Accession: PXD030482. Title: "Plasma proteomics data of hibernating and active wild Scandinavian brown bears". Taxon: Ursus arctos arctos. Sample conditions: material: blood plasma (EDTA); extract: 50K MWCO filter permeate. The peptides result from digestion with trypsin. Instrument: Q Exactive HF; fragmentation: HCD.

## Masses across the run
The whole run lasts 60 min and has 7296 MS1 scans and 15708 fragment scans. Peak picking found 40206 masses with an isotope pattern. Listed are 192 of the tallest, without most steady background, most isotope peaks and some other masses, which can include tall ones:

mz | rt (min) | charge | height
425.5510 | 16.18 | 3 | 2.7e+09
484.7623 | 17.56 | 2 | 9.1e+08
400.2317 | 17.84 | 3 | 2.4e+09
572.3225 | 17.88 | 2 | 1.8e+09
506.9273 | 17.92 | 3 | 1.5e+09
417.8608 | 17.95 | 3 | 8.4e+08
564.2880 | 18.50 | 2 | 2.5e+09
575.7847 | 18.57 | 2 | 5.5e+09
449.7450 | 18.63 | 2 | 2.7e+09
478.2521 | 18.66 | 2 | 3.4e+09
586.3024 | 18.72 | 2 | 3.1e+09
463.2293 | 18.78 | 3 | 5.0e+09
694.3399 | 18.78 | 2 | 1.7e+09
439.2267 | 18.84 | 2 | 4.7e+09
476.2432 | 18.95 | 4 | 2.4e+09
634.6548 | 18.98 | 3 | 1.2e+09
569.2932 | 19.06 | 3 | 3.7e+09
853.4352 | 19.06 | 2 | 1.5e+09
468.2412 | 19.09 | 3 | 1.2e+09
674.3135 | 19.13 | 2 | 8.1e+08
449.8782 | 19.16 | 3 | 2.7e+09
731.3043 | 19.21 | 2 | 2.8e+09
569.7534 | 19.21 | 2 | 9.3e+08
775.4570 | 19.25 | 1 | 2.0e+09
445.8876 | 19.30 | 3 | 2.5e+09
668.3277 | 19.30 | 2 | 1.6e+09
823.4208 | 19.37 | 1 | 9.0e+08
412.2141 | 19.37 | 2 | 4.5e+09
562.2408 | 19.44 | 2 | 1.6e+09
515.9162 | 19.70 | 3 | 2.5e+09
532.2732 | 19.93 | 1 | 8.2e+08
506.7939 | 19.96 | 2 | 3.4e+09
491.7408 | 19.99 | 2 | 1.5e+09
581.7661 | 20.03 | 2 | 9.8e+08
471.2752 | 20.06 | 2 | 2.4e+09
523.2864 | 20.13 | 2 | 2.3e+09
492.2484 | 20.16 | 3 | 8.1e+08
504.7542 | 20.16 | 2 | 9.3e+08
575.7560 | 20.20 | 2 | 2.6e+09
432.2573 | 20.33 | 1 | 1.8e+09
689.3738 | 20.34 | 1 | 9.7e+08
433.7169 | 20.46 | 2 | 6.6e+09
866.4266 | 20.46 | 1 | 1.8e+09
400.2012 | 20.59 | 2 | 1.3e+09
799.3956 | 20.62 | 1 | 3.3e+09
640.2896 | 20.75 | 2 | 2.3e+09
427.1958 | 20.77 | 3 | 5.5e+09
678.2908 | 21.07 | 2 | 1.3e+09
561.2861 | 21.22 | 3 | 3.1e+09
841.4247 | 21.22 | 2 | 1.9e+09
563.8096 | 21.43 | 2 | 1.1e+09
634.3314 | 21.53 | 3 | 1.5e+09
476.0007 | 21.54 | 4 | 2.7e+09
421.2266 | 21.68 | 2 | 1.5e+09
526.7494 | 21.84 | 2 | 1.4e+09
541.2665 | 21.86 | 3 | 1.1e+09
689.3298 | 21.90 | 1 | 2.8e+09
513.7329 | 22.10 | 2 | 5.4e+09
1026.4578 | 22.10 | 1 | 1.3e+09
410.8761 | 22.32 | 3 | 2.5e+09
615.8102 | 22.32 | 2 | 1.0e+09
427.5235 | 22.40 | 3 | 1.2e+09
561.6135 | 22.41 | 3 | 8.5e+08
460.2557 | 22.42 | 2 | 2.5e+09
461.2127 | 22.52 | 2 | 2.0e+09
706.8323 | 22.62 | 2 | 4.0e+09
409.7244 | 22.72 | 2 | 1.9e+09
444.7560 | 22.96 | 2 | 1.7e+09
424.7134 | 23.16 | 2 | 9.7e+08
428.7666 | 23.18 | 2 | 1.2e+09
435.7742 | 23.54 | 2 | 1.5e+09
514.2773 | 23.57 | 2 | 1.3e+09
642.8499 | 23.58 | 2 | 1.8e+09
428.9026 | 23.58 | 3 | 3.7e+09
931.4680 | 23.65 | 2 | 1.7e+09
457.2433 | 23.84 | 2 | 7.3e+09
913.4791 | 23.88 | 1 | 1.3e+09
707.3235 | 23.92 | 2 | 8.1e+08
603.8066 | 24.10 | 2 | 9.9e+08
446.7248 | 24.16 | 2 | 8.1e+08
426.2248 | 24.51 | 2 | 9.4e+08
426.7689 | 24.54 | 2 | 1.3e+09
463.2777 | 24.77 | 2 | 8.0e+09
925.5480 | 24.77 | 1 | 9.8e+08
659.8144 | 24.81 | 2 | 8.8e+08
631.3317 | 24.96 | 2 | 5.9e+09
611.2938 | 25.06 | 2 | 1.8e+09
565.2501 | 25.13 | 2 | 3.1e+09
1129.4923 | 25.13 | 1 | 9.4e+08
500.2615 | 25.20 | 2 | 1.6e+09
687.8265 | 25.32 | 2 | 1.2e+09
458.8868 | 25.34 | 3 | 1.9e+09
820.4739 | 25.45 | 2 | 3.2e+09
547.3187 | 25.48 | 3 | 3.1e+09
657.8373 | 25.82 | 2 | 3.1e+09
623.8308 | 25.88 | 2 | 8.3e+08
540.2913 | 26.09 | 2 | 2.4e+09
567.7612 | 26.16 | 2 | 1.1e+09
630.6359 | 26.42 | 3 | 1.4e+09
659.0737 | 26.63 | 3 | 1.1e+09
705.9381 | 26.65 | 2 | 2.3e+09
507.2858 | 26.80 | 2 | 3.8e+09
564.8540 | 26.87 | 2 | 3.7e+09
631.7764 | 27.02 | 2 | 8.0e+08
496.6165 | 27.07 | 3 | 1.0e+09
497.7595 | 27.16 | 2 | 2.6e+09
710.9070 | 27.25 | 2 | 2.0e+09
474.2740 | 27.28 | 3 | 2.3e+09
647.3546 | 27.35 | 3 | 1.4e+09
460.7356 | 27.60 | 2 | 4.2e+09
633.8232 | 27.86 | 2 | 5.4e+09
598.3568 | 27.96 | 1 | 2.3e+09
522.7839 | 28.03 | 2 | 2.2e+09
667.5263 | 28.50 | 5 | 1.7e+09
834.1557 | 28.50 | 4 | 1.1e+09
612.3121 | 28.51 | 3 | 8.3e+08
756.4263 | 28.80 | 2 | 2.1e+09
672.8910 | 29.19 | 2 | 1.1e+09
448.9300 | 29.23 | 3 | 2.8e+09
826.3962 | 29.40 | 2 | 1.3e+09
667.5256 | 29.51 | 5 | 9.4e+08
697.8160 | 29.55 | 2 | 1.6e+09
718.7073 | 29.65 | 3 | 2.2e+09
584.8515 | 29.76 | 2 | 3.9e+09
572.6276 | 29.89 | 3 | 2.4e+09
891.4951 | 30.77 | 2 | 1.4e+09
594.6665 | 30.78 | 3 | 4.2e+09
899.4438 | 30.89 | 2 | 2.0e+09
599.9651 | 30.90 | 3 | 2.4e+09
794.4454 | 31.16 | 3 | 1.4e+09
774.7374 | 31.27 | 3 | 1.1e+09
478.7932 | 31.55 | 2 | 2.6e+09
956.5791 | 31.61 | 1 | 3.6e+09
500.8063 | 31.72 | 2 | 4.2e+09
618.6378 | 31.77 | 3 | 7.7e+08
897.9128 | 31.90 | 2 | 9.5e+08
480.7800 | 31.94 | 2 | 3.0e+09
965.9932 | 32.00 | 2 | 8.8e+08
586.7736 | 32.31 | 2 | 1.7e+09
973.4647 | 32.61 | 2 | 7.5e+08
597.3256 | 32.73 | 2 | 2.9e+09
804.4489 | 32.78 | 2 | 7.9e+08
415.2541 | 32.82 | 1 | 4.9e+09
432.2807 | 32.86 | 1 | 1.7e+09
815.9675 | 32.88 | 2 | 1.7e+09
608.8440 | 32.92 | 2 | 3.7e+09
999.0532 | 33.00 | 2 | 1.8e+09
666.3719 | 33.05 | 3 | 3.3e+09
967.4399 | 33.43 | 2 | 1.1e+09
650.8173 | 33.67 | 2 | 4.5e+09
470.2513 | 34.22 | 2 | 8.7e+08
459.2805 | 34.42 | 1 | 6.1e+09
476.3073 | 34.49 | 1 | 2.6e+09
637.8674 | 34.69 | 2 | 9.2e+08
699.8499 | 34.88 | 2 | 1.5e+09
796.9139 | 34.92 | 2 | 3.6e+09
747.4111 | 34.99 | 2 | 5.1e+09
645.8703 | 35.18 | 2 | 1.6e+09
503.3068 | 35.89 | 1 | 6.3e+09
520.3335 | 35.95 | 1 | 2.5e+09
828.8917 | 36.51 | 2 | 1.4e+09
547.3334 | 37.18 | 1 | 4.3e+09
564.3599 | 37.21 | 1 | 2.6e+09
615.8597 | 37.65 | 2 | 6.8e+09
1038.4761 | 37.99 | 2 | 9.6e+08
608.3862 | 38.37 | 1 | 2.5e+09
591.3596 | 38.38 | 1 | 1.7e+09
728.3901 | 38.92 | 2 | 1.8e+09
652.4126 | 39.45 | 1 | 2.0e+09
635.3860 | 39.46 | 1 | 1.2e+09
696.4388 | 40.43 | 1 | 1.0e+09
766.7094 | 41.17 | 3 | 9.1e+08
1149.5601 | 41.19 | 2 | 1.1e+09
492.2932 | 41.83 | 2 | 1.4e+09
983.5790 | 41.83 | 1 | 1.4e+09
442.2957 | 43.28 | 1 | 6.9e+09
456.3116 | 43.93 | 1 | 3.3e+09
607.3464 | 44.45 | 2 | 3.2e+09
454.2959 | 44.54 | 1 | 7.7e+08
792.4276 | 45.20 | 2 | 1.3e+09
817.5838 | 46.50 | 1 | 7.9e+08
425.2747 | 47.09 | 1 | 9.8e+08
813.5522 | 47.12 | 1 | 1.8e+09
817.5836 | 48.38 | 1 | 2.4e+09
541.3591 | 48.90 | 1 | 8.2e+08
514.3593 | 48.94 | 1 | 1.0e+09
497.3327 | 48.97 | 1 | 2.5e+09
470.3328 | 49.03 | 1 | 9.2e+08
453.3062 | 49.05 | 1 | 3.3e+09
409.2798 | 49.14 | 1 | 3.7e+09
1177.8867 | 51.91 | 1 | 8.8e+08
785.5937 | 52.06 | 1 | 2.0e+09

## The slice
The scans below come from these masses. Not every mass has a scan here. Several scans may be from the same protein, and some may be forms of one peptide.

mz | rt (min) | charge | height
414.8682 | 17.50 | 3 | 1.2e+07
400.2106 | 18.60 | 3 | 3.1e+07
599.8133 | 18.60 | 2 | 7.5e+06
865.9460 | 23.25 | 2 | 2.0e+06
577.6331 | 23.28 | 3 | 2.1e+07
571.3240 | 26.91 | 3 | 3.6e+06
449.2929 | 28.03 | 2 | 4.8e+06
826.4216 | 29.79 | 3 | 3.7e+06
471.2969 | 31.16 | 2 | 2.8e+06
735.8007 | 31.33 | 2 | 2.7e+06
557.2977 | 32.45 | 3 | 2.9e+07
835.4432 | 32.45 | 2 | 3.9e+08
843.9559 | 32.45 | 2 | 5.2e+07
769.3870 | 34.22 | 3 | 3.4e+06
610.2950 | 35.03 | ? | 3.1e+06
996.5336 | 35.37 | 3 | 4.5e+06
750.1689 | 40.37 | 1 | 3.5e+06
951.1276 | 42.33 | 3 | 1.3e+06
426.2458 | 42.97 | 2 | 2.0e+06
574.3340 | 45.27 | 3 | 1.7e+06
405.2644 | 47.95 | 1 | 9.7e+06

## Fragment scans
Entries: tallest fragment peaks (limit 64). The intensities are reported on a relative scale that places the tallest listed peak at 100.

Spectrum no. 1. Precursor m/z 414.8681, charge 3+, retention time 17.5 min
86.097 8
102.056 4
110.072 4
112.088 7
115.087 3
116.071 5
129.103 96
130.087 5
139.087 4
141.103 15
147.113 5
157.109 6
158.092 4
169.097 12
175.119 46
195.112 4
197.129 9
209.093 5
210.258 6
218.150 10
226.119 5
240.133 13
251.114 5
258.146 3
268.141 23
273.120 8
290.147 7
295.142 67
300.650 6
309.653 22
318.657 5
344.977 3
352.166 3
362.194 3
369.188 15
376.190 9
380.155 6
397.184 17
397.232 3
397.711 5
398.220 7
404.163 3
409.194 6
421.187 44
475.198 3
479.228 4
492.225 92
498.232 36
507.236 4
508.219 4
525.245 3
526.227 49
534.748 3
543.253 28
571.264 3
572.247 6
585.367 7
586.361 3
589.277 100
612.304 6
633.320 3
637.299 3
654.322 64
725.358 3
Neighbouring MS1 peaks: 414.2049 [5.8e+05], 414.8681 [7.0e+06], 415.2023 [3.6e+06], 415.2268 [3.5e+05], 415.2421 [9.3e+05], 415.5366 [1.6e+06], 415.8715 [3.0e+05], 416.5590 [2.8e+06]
Candidates: {"[-17.0265]-QREEKPAMDR": "99%"}
Peak labels: 102.06 (imm. E), 112.09 (imm. R-NH3), 141.10 (int PA-CO), 157.11 (y1-H2O), 158.09 (y1-NH3), 169.10 (int PA), 175.12 (y1), 240.13 (int EK-H2O), 251.11 (b2-NH3), 258.15 (int EK), 268.14 (b2), 273.12 (y2-NH3), 290.15 (y2), 295.14 (y5 2+), 318.66 (b5-H2O 2+), 369.19 (a3), 376.19 (b6 2+), 380.16 (b3-NH3), 397.18 (b3), 404.16 (y3-NH3), 409.19 (prec-NH3 3+), 421.19 (y3), 475.20 (y4-NH3), 479.23 (y8-H2O 2+), 492.23 (y4), 498.23 (a4), 508.22 (b4-H2O), 526.23 (b4), 534.75 (b9 2+), 571.26 (y5-H2O), 572.25 (y5-NH3), 589.28 (y5), 637.30 (b5-NH3), 654.32 (b5)

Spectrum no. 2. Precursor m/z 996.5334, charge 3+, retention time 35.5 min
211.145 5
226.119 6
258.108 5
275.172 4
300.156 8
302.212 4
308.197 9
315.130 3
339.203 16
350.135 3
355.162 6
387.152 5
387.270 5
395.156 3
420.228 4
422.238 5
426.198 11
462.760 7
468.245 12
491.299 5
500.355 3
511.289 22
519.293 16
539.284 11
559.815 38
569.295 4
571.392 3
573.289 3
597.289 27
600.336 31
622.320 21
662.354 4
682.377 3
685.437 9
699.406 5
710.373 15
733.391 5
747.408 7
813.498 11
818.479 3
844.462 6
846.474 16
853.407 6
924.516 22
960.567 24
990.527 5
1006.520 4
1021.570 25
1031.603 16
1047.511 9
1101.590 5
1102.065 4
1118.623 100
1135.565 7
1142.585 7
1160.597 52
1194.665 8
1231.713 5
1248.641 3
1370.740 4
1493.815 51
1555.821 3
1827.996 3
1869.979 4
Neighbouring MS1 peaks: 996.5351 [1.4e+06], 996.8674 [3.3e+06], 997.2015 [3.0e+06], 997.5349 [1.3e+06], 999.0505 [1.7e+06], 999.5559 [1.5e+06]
Candidates: {"QADPPLPQEAIPLQEELPPPQVPVEQK": "90%"}
Peak labels: 211.15 (int PL), 226.12 (int PQ), 258.11 (int QE), 275.17 (y2), 308.20 (int PPL), 315.13 (b3), 339.20 (int LPQ), 355.16 (int PQE), 387.15 (int QEE), 395.16 (b4-NH3), 420.23 (int PPPQ), 422.24 (int PPQV), 426.20 (int PQEA), 462.76 (y8 2+), 468.25 (int LPQE), 511.29 (y9 2+), 519.29 (int PPPQV), 539.28 (int PQEAI), 559.82 (y10 2+), 597.29 (int PLQEE), 600.34 (y5), 622.32 (b6), 662.35 (int PPLPQE), 682.38 (y6-NH3), 699.41 (y6), 710.37 (int PLQEEL), 924.52 (y8), 990.53 (prec-H2O 3+), 1021.57 (y9), 1047.51 (b10), 1101.59 (y10-NH3), 1118.62 (y10), 1142.59 (b11-H2O), 1160.60 (b11), 1231.71 (y11), 1370.74 (b13), 1828.00 (y16), 1869.98 (b17)

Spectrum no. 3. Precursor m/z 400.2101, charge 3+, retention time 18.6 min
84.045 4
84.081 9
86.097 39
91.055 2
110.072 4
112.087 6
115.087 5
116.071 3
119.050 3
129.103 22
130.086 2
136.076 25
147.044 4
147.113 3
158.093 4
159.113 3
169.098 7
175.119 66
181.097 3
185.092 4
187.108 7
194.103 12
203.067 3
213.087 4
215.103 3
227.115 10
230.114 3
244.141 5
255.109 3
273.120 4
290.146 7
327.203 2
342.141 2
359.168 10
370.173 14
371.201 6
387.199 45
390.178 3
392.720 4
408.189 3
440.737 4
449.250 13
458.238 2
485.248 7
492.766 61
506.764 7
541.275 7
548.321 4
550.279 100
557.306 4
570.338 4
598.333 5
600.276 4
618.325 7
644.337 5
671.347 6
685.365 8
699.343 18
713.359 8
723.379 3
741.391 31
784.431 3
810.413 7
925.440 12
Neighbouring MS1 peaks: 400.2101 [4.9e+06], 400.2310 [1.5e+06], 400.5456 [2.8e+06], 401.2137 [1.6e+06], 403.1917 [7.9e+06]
Candidates: {"VSS[+27.9949]RPSGIPDR": "45%", "VS[+27.9949]SRPSGIPDR": "40%"}
The site of the modification is ambiguous.
Peak labels, assuming the first: 86.10 (imm. L/I), 112.09 (imm. R-NH3), 158.09 (y1-NH3), 159.11 (a2), 169.10 (b2-H2O), 175.12 (y1), 185.09 (int PS), 187.11 (b2), 194.10 (y3 2+), 203.07 (int SS[+27.9949]), 213.09 (int PD), 273.12 (y2-NH3), 290.15 (y2), 359.17 (int SS[+27.9949]R), 370.17 (y3-NH3), 371.20 (y7 2+), 387.20 (y3), 440.74 (y8-NH3 2+), 449.25 (y8 2+), 458.24 (b4), 506.76 (y9 2+), 541.28 (y10-H2O 2+), 550.28 (y10 2+), 557.31 (y5), 644.34 (y6), 671.35 (a7), 699.34 (b7), 723.38 (y7-H2O), 741.39 (y7)

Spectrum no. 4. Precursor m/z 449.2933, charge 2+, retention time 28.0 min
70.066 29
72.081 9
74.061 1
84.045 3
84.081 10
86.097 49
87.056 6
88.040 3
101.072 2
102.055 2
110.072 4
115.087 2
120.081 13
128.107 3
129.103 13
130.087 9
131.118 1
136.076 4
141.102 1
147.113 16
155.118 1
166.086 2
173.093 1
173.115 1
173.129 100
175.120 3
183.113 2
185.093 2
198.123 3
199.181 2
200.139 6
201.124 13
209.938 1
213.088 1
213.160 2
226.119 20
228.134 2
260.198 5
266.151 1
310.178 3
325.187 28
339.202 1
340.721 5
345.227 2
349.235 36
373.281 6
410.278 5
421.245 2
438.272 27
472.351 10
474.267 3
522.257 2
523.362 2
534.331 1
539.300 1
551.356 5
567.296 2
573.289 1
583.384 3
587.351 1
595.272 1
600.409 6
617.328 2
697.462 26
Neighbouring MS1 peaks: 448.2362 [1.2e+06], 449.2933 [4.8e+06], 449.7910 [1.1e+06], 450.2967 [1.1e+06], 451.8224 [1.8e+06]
Candidates: {"SLPQVLIK": "99%"}
Peak labels: 70.07 (imm. P), 72.08 (imm. V), 84.05 (imm. Q-NH3), 84.08 (imm. K-NH3), 86.10 (imm. L/I), 101.07 (imm. Q), 129.10 (y1-H2O), 130.09 (y1-NH3), 147.11 (y1), 173.13 (a2), 183.11 (b2-H2O), 198.12 (int PQ-CO), 200.14 (int QV-CO), 201.12 (b2), 213.16 (int VL), 226.12 (int PQ), 228.13 (int QV), 260.20 (y2), 325.19 (int PQV), 339.20 (int LPQ), 340.72 (y6-NH3 2+), 349.24 (y6 2+), 373.28 (y3), 438.27 (int LPQV), 472.35 (y4), 551.36 (int PQVLI), 583.38 (y5-NH3), 600.41 (y5), 697.46 (y6)

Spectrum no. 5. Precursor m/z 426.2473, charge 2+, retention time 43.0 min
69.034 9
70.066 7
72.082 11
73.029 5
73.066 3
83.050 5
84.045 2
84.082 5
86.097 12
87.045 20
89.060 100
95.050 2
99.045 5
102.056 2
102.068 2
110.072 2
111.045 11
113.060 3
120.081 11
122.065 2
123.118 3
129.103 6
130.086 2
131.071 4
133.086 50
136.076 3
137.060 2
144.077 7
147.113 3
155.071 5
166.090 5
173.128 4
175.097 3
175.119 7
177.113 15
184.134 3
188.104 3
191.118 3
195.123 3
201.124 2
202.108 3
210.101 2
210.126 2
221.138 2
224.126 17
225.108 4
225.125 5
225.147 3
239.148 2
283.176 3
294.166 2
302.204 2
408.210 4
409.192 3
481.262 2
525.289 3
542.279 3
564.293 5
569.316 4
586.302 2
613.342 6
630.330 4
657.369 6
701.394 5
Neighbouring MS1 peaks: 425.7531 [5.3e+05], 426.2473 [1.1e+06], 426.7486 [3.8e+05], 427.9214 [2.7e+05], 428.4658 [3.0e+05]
Candidates: unassigned

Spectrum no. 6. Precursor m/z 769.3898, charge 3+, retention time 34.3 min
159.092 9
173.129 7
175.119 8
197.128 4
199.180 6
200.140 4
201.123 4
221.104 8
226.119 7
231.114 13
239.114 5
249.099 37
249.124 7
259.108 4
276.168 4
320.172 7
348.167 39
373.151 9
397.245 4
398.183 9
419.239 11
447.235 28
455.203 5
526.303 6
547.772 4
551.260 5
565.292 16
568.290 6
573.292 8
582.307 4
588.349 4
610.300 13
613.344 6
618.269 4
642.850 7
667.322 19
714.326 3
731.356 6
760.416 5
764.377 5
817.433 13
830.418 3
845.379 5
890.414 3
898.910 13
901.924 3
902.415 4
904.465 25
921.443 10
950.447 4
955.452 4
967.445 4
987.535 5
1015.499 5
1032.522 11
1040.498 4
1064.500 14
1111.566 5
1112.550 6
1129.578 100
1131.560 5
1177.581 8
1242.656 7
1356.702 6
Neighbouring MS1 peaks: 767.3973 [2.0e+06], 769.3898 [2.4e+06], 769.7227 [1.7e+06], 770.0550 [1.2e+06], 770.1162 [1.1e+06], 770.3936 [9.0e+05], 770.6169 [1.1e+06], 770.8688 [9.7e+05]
Candidates: {"[-17.0265]-QHVVYGPWNLPQSGFSHLTR": "99%"}
Peak labels: 159.09 (imm. W), 175.12 (y1), 221.10 (a2), 226.12 (int PQ), 249.10 (b2), 276.17 (y2), 320.17 (a3), 348.17 (b3), 398.18 (int PWN), 419.24 (a4), 447.24 (b4), 455.20 (int GPWN), 565.29 (y10 2+), 582.31 (a5), 610.30 (b5), 613.34 (y5), 667.32 (b6), 760.42 (y6), 764.38 (b7), 817.43 (y7), 904.47 (y8), 950.45 (b8), 1015.50 (y9-NH3), 1032.52 (y9), 1064.50 (b9), 1111.57 (y10-H2O), 1112.55 (y10-NH3), 1129.58 (y10), 1177.58 (b10), 1242.66 (y11), 1356.70 (y12)

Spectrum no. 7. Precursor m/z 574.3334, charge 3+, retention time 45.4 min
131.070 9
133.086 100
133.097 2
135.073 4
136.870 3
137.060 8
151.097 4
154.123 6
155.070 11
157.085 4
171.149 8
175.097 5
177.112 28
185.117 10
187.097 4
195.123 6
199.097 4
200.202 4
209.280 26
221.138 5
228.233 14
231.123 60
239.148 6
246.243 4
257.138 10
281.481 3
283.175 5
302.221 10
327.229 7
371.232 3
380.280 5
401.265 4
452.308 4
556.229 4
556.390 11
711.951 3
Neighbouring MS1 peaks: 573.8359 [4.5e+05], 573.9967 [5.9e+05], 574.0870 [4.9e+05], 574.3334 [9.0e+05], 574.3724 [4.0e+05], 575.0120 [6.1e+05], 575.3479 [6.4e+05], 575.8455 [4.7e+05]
Candidates: unidentified

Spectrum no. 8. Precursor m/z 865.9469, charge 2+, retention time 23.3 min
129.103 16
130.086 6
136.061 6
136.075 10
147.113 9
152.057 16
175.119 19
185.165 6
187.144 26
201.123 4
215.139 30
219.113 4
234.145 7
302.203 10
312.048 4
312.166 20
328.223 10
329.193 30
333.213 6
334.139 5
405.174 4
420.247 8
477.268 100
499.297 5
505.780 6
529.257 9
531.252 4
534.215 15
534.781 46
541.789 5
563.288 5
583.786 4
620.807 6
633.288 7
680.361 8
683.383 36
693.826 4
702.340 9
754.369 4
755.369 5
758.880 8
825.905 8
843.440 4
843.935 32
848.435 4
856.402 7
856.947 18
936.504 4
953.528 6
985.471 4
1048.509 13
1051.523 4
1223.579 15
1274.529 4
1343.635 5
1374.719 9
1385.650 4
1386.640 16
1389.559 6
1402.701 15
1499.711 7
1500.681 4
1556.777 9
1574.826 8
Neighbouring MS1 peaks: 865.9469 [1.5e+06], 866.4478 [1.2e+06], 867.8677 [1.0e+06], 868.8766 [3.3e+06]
Candidates: {"TIIYGDN[+0.9840]NRPSGIPGR": "99%"}
Peak labels: 136.08 (imm. Y), 175.12 (y1), 187.14 (a2), 215.14 (b2), 312.17 (y3-NH3), 328.22 (b3), 329.19 (y3), 420.25 (y8 2+), 477.27 (y9 2+), 499.30 (y5), 534.78 (y10 2+), 583.79 (y11-NH3 2+), 620.81 (y12 2+), 683.38 (y7), 693.83 (y13-NH3 2+), 702.34 (y13 2+), 758.88 (y14 2+), 856.95 (prec-H2O 2+), 936.50 (y9-NH3), 953.53 (y9), 1048.51 (b9), 1051.52 (y10-NH3), 1223.58 (y12-NH3), 1386.64 (y13-NH3), 1402.70 (b13), 1499.71 (y14-NH3), 1556.78 (b15)

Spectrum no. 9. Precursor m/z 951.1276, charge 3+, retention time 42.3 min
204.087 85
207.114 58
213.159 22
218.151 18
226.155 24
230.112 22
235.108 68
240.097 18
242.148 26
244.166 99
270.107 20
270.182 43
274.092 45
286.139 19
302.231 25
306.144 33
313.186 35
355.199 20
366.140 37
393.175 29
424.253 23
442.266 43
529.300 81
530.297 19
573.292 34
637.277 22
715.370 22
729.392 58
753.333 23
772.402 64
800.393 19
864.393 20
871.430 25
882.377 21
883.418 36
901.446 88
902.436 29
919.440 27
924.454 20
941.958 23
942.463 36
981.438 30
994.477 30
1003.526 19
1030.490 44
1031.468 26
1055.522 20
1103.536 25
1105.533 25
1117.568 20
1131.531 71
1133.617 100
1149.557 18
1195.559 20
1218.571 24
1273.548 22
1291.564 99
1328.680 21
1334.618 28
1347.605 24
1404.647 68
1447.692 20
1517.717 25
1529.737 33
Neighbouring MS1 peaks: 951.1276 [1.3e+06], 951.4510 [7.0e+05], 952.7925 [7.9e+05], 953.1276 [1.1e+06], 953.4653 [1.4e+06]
Candidates: {"SFASPSQTLWTQIIC[+57.0215]TEEGWSPTPK": "99%"}
Peak labels: 207.11 (a2), 226.16 (y2-H2O), 230.11 (int QT), 235.11 (b2), 242.15 (int QI), 244.17 (y2), 286.14 (int SPT), 306.14 (b3), 393.18 (b4), 424.25 (y4-H2O), 442.27 (y4), 529.30 (y5), 637.28 (y11-H2O 2+), 715.37 (y6), 772.40 (y7), 883.42 (y8-H2O), 901.45 (y8), 902.44 (b9-NH3), 919.44 (b9), 1030.49 (y9), 1105.53 (b10), 1131.53 (y10), 1273.55 (y11-H2O), 1291.56 (y11), 1334.62 (b12), 1404.65 (y12), 1517.72 (y13)

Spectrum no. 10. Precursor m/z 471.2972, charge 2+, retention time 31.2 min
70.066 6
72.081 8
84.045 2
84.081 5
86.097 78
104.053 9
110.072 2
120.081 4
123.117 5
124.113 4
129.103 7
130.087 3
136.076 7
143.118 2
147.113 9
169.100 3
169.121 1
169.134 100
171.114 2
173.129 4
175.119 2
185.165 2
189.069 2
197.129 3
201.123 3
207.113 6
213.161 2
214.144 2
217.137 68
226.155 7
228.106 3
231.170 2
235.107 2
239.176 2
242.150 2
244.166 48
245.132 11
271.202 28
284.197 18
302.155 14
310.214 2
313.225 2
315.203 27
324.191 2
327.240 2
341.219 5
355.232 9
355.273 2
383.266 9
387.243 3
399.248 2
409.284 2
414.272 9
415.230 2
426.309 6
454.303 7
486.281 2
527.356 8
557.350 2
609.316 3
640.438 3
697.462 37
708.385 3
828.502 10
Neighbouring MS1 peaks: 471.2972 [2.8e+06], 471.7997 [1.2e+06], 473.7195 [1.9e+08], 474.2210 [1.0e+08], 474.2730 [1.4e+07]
Candidates: {"LMGLLVAPK": "99%"}
Peak labels: 70.07 (imm. P), 72.08 (imm. V), 84.08 (imm. K-NH3), 86.10 (imm. L/I), 104.05 (imm. M), 129.10 (y1-H2O), 130.09 (y1-NH3), 143.12 (int GL-CO), 147.11 (y1), 171.11 (int GL), 185.17 (int LV-CO), 189.07 (int MG), 213.16 (int LV), 217.14 (a2), 226.16 (y2-H2O), 244.17 (y2), 245.13 (b2), 284.20 (int GLL), 302.16 (b3), 315.20 (y3), 383.27 (int GLLV), 414.27 (y4), 527.36 (y5), 640.44 (y6), 697.46 (y7), 828.50 (y8)

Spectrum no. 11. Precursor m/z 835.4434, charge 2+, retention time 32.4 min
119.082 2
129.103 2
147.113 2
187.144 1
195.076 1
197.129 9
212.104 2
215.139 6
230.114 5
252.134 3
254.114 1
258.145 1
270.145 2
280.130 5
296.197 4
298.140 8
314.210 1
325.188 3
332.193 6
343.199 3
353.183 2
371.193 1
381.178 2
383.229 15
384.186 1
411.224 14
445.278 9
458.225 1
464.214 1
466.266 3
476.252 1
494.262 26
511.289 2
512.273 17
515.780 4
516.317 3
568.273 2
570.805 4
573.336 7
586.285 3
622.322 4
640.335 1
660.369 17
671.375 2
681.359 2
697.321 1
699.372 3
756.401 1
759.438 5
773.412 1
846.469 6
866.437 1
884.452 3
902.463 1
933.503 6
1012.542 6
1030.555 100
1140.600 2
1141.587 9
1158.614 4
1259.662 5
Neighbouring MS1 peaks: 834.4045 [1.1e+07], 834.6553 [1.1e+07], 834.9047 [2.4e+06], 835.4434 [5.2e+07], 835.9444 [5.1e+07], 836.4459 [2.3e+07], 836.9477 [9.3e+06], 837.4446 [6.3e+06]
Candidates: {"[-17.0265]-QSVLTQPSSVSGALGQK": "99%"}
Peak labels: 129.10 (y1-H2O), 147.11 (y1), 187.14 (int LT-CO), 197.13 (int LT-H2O), 212.10 (int TQ-H2O), 215.14 (int LT), 230.11 (int TQ), 258.15 (y2-NH3), 270.15 (a3), 280.13 (b3-H2O), 296.20 (int VLT-H2O), 298.14 (b3), 314.21 (int VLT), 325.19 (int LTQ-H2O), 332.19 (y3), 343.20 (int LTQ), 371.19 (int PSSV), 383.23 (a4), 411.22 (b4), 445.28 (y4), 458.23 (int PSSVS), 494.26 (b5-H2O), 512.27 (b5), 515.78 (y11 2+), 516.32 (y5), 570.81 (y12-H2O 2+), 573.34 (y6), 622.32 (b6-H2O), 640.34 (b6), 660.37 (y7), 759.44 (y8), 846.47 (y9), 933.50 (y10), 1012.54 (y11-H2O), 1030.56 (y11), 1140.60 (y12-H2O), 1141.59 (y12-NH3), 1158.61 (y12), 1259.66 (y13)

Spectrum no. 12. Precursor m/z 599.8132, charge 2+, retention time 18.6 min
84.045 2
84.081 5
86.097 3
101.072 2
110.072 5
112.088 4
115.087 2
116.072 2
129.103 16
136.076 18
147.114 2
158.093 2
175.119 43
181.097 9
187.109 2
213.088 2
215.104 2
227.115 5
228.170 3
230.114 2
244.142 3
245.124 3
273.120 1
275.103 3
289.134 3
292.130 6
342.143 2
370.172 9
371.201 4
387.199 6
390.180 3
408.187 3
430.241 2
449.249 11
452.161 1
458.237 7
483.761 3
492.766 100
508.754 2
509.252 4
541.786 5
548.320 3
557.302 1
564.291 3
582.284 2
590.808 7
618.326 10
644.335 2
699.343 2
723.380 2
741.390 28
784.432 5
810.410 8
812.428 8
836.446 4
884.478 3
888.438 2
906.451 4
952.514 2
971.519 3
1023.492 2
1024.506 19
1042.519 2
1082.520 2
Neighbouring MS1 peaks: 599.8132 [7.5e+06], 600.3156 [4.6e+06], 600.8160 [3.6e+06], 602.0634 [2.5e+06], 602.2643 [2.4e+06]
Candidates: {"VS[+27.9949]SRPSGIPDR": "80%", "VSS[+27.9949]RPSGIPDR": "5%"}
The site of the modification is ambiguous.
Peak labels, assuming the first: 86.10 (imm. L/I), 112.09 (imm. R-NH3), 158.09 (y1-NH3), 175.12 (y1), 187.11 (a2), 213.09 (int PD), 215.10 (b2), 244.14 (int SR), 273.12 (y2-NH3), 370.17 (y3-NH3), 371.20 (y7 2+), 387.20 (y3), 430.24 (a4), 449.25 (y8 2+), 458.24 (b4), 483.76 (y9-H2O 2+), 492.77 (y9 2+), 557.30 (y5), 590.81 (prec-H2O 2+), 644.34 (y6), 699.34 (b7), 723.38 (y7-H2O), 741.39 (y7), 784.43 (a8), 812.43 (b8), 1024.51 (b10), 1082.52 (y10-NH3)

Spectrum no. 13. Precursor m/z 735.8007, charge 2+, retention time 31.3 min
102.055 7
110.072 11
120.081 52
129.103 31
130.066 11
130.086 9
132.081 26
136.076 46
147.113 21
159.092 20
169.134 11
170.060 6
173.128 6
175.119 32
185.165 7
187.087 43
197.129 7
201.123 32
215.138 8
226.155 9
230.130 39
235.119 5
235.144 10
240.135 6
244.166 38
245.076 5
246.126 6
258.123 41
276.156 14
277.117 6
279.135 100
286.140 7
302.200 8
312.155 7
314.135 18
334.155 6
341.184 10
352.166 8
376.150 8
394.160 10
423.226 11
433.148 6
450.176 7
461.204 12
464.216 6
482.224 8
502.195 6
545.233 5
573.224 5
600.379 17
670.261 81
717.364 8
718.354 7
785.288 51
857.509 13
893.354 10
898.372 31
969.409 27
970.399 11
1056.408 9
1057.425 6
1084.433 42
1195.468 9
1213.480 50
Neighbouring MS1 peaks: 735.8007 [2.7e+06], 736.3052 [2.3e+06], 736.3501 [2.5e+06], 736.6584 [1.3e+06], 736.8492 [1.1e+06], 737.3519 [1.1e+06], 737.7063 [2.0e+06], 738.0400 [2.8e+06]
Candidates: {"AWEDALDGYC[+57.0215]DR": "99%"}
Peak labels: 102.06 (imm. E), 136.08 (imm. Y), 159.09 (imm. W), 175.12 (y1), 230.13 (a2), 245.08 (int ED), 258.12 (b2), 286.14 (int LDG), 433.15 (y3-NH3), 450.18 (y3), 502.20 (b4), 545.23 (a5), 573.22 (b5), 670.26 (y5), 785.29 (y6), 898.37 (y7), 969.41 (y8), 1084.43 (y9), 1195.47 (y10-H2O), 1213.48 (y10)

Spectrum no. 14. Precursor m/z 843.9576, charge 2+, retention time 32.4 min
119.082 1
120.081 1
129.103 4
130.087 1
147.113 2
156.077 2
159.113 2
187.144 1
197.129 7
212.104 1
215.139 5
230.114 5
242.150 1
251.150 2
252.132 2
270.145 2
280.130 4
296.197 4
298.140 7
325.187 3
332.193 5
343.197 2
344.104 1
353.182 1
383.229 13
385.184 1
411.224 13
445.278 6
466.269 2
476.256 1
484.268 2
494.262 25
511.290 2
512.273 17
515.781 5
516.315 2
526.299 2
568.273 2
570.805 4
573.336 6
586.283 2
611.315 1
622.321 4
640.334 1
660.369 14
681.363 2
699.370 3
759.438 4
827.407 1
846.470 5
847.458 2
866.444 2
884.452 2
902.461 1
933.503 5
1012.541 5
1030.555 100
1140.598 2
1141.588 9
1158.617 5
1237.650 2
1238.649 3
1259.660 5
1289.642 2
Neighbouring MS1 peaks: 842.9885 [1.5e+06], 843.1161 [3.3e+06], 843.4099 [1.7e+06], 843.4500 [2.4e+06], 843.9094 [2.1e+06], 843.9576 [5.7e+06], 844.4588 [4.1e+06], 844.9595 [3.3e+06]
Against scan 11, the neutral mass is about 17.03 Da heavier. Shared peaks include that scan's y7, y8, y9, y10, y11, y11 2+, y12 and y13.
Candidates: {"QSVLTQPSSVSGALGQK": "99%"}
Peak labels: 129.10 (y1-H2O), 130.09 (y1-NH3), 147.11 (y1), 187.14 (int LT-CO), 197.13 (int LT-H2O), 212.10 (int TQ-H2O), 215.14 (int LT), 230.11 (int TQ), 242.15 (int GAL), 298.14 (b3-NH3), 325.19 (int LTQ-H2O), 332.19 (y3), 343.20 (int LTQ), 411.22 (b4-NH3), 445.28 (y4), 511.29 (b5-H2O), 512.27 (b5-NH3), 515.78 (y11 2+), 516.32 (y5), 570.81 (y12-H2O 2+), 573.34 (y6), 640.33 (b6-NH3), 660.37 (y7), 759.44 (y8), 846.47 (y9), 933.50 (y10), 1012.54 (y11-H2O), 1030.56 (y11), 1140.60 (y12-H2O), 1141.59 (y12-NH3), 1158.62 (y12), 1259.66 (y13)

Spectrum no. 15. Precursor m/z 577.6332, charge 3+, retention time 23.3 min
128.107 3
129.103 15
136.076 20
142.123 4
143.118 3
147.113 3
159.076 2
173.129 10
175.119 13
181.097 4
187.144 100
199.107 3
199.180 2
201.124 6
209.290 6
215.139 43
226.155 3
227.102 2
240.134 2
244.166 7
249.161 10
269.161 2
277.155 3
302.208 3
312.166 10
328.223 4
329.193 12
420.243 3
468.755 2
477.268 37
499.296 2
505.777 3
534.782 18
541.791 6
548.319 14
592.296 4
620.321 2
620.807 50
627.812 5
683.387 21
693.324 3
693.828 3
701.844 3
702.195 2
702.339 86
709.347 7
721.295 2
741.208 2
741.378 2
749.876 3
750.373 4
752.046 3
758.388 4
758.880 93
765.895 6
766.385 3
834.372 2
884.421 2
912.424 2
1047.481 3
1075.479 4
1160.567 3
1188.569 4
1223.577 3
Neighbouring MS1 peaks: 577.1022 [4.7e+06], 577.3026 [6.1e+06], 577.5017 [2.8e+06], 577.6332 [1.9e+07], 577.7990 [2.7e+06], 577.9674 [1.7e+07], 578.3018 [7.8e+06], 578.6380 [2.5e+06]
The same neutral mass as scan 8, at another charge and at about the same time. Shared peaks include scan 8's y5, y7, y8 2+, y9 2+, y10 2+, y12 2+, y13 2+ and y14 2+.
Candidates: {"TIIYGDN[+0.9840]NRPSGIPGR": "95%"}
Peak labels: 136.08 (imm. Y), 175.12 (y1), 187.14 (a2), 215.14 (b2), 249.16 (int IY-CO), 277.16 (int IY), 312.17 (y3-NH3), 328.22 (b3), 329.19 (y3), 420.24 (y8 2+), 468.76 (y9-NH3 2+), 477.27 (y9 2+), 499.30 (y5), 534.78 (y10 2+), 592.30 (y11 2+), 620.81 (y12 2+), 683.39 (y7), 693.83 (y13-NH3 2+), 702.34 (y13 2+), 741.38 (b14-H2O 2+), 749.88 (y14-H2O 2+), 750.37 (b14 2+), 758.88 (y14 2+), 1223.58 (y12-NH3)

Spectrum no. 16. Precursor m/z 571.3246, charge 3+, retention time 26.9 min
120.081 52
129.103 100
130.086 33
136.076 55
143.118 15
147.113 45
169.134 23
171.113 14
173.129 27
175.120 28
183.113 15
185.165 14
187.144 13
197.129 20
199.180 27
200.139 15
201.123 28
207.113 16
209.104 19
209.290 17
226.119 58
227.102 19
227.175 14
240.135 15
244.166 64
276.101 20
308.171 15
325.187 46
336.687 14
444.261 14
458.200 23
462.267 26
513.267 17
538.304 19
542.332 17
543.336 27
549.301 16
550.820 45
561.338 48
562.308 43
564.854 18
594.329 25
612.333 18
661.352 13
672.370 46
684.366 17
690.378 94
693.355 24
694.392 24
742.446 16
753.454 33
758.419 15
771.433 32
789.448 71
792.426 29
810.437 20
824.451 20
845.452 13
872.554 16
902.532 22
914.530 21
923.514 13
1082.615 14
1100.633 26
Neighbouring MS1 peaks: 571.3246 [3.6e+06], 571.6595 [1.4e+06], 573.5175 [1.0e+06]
Candidates: {"VPQVSTPTLVEVSRSL": "99%"}
Peak labels: 169.13 (a2), 197.13 (b2), 201.12 (y2-H2O), 226.12 (int PQ), 325.19 (b3), 336.69 (y6-H2O 2+), 444.26 (y4-H2O), 462.27 (y4), 513.27 (int PQVST), 538.30 (y15 3+), 550.82 (y10 2+), 561.34 (y5), 594.33 (b6-H2O), 612.33 (b6), 672.37 (y6-H2O), 690.38 (y6), 694.39 (y13 2+), 758.42 (y14 2+), 771.43 (y7-H2O), 789.45 (y7), 792.43 (b8-H2O), 810.44 (b8), 902.53 (y8), 923.51 (b9), 1082.62 (y10-H2O), 1100.63 (y10)

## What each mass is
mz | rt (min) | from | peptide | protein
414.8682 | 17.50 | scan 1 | [-17.0265]-QREEKPAMDR | a variant or close relative of ECM1
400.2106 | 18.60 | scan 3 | VSS[+27.9949]RPSGIPDR (site uncertain) | Ig-like domain-containing protein (A0A452RJI3)
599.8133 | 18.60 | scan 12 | VS[+27.9949]SRPSGIPDR (site uncertain) | Ig-like domain-containing protein (A0A452RJI3)
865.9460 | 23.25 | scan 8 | TIIYGDN[+0.9840]NRPSGIPGR | Ig-like domain-containing protein (A0A452R3D9)
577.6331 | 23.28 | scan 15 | TIIYGDN[+0.9840]NRPSGIPGR | Ig-like domain-containing protein (A0A452R3D9)
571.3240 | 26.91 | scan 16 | VPQVSTPTLVEVSRSL | ALB of Bos taurus, a contaminant
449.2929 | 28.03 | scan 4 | SLPQVLIK | PRAP1
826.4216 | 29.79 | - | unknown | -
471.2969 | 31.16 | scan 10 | LMGLLVAPK | PRAP1
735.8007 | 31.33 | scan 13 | AWEDALDGYC[+57.0215]DR | ECM1
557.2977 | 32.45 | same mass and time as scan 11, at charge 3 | [-17.0265]-QSVLTQPSSVSGALGQK | Ig-like domain-containing protein (A0A452R3D9)
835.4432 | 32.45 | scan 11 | [-17.0265]-QSVLTQPSSVSGALGQK | Ig-like domain-containing protein (A0A452R3D9)
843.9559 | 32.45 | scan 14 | QSVLTQPSSVSGALGQK | Ig-like domain-containing protein (A0A452R3D9)
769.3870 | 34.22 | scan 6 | [-17.0265]-QHVVYGPWNLPQSGFSHLTR | ECM1
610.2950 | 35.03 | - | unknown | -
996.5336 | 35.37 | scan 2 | QADPPLPQEAIPLQEELPPPQVPVEQK | ECM1
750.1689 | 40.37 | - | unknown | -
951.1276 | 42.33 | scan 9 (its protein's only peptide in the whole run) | SFASPSQTLWTQIIC[+57.0215]TEEGWSPTPK | Sushi domain-containing protein (A0A452QF79) (rests on one peptide)
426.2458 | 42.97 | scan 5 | unknown | -
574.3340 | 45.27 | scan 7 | unknown | -
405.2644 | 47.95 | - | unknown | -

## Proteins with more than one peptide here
- Scans 1, 2, 6 and 13: 4 peptides of Extracellular matrix protein 1 (ECM1, A0A384CHP2, Ursus maritimus) or of its close relatives.
- Scans 4 and 10: 2 peptides of Proline-rich acidic protein 1 isoform X1 (PRAP1, A0A384BP22, Ursus maritimus). These scans cover residues 22-29 and 59-67 of its 194 residues.
- Scans 8, 11, 14 and 15: 2 peptides of Ig-like domain-containing protein (A0A452R3D9, Ursus americanus). These scans cover residues 1-17 and 47-62 of its 104 residues.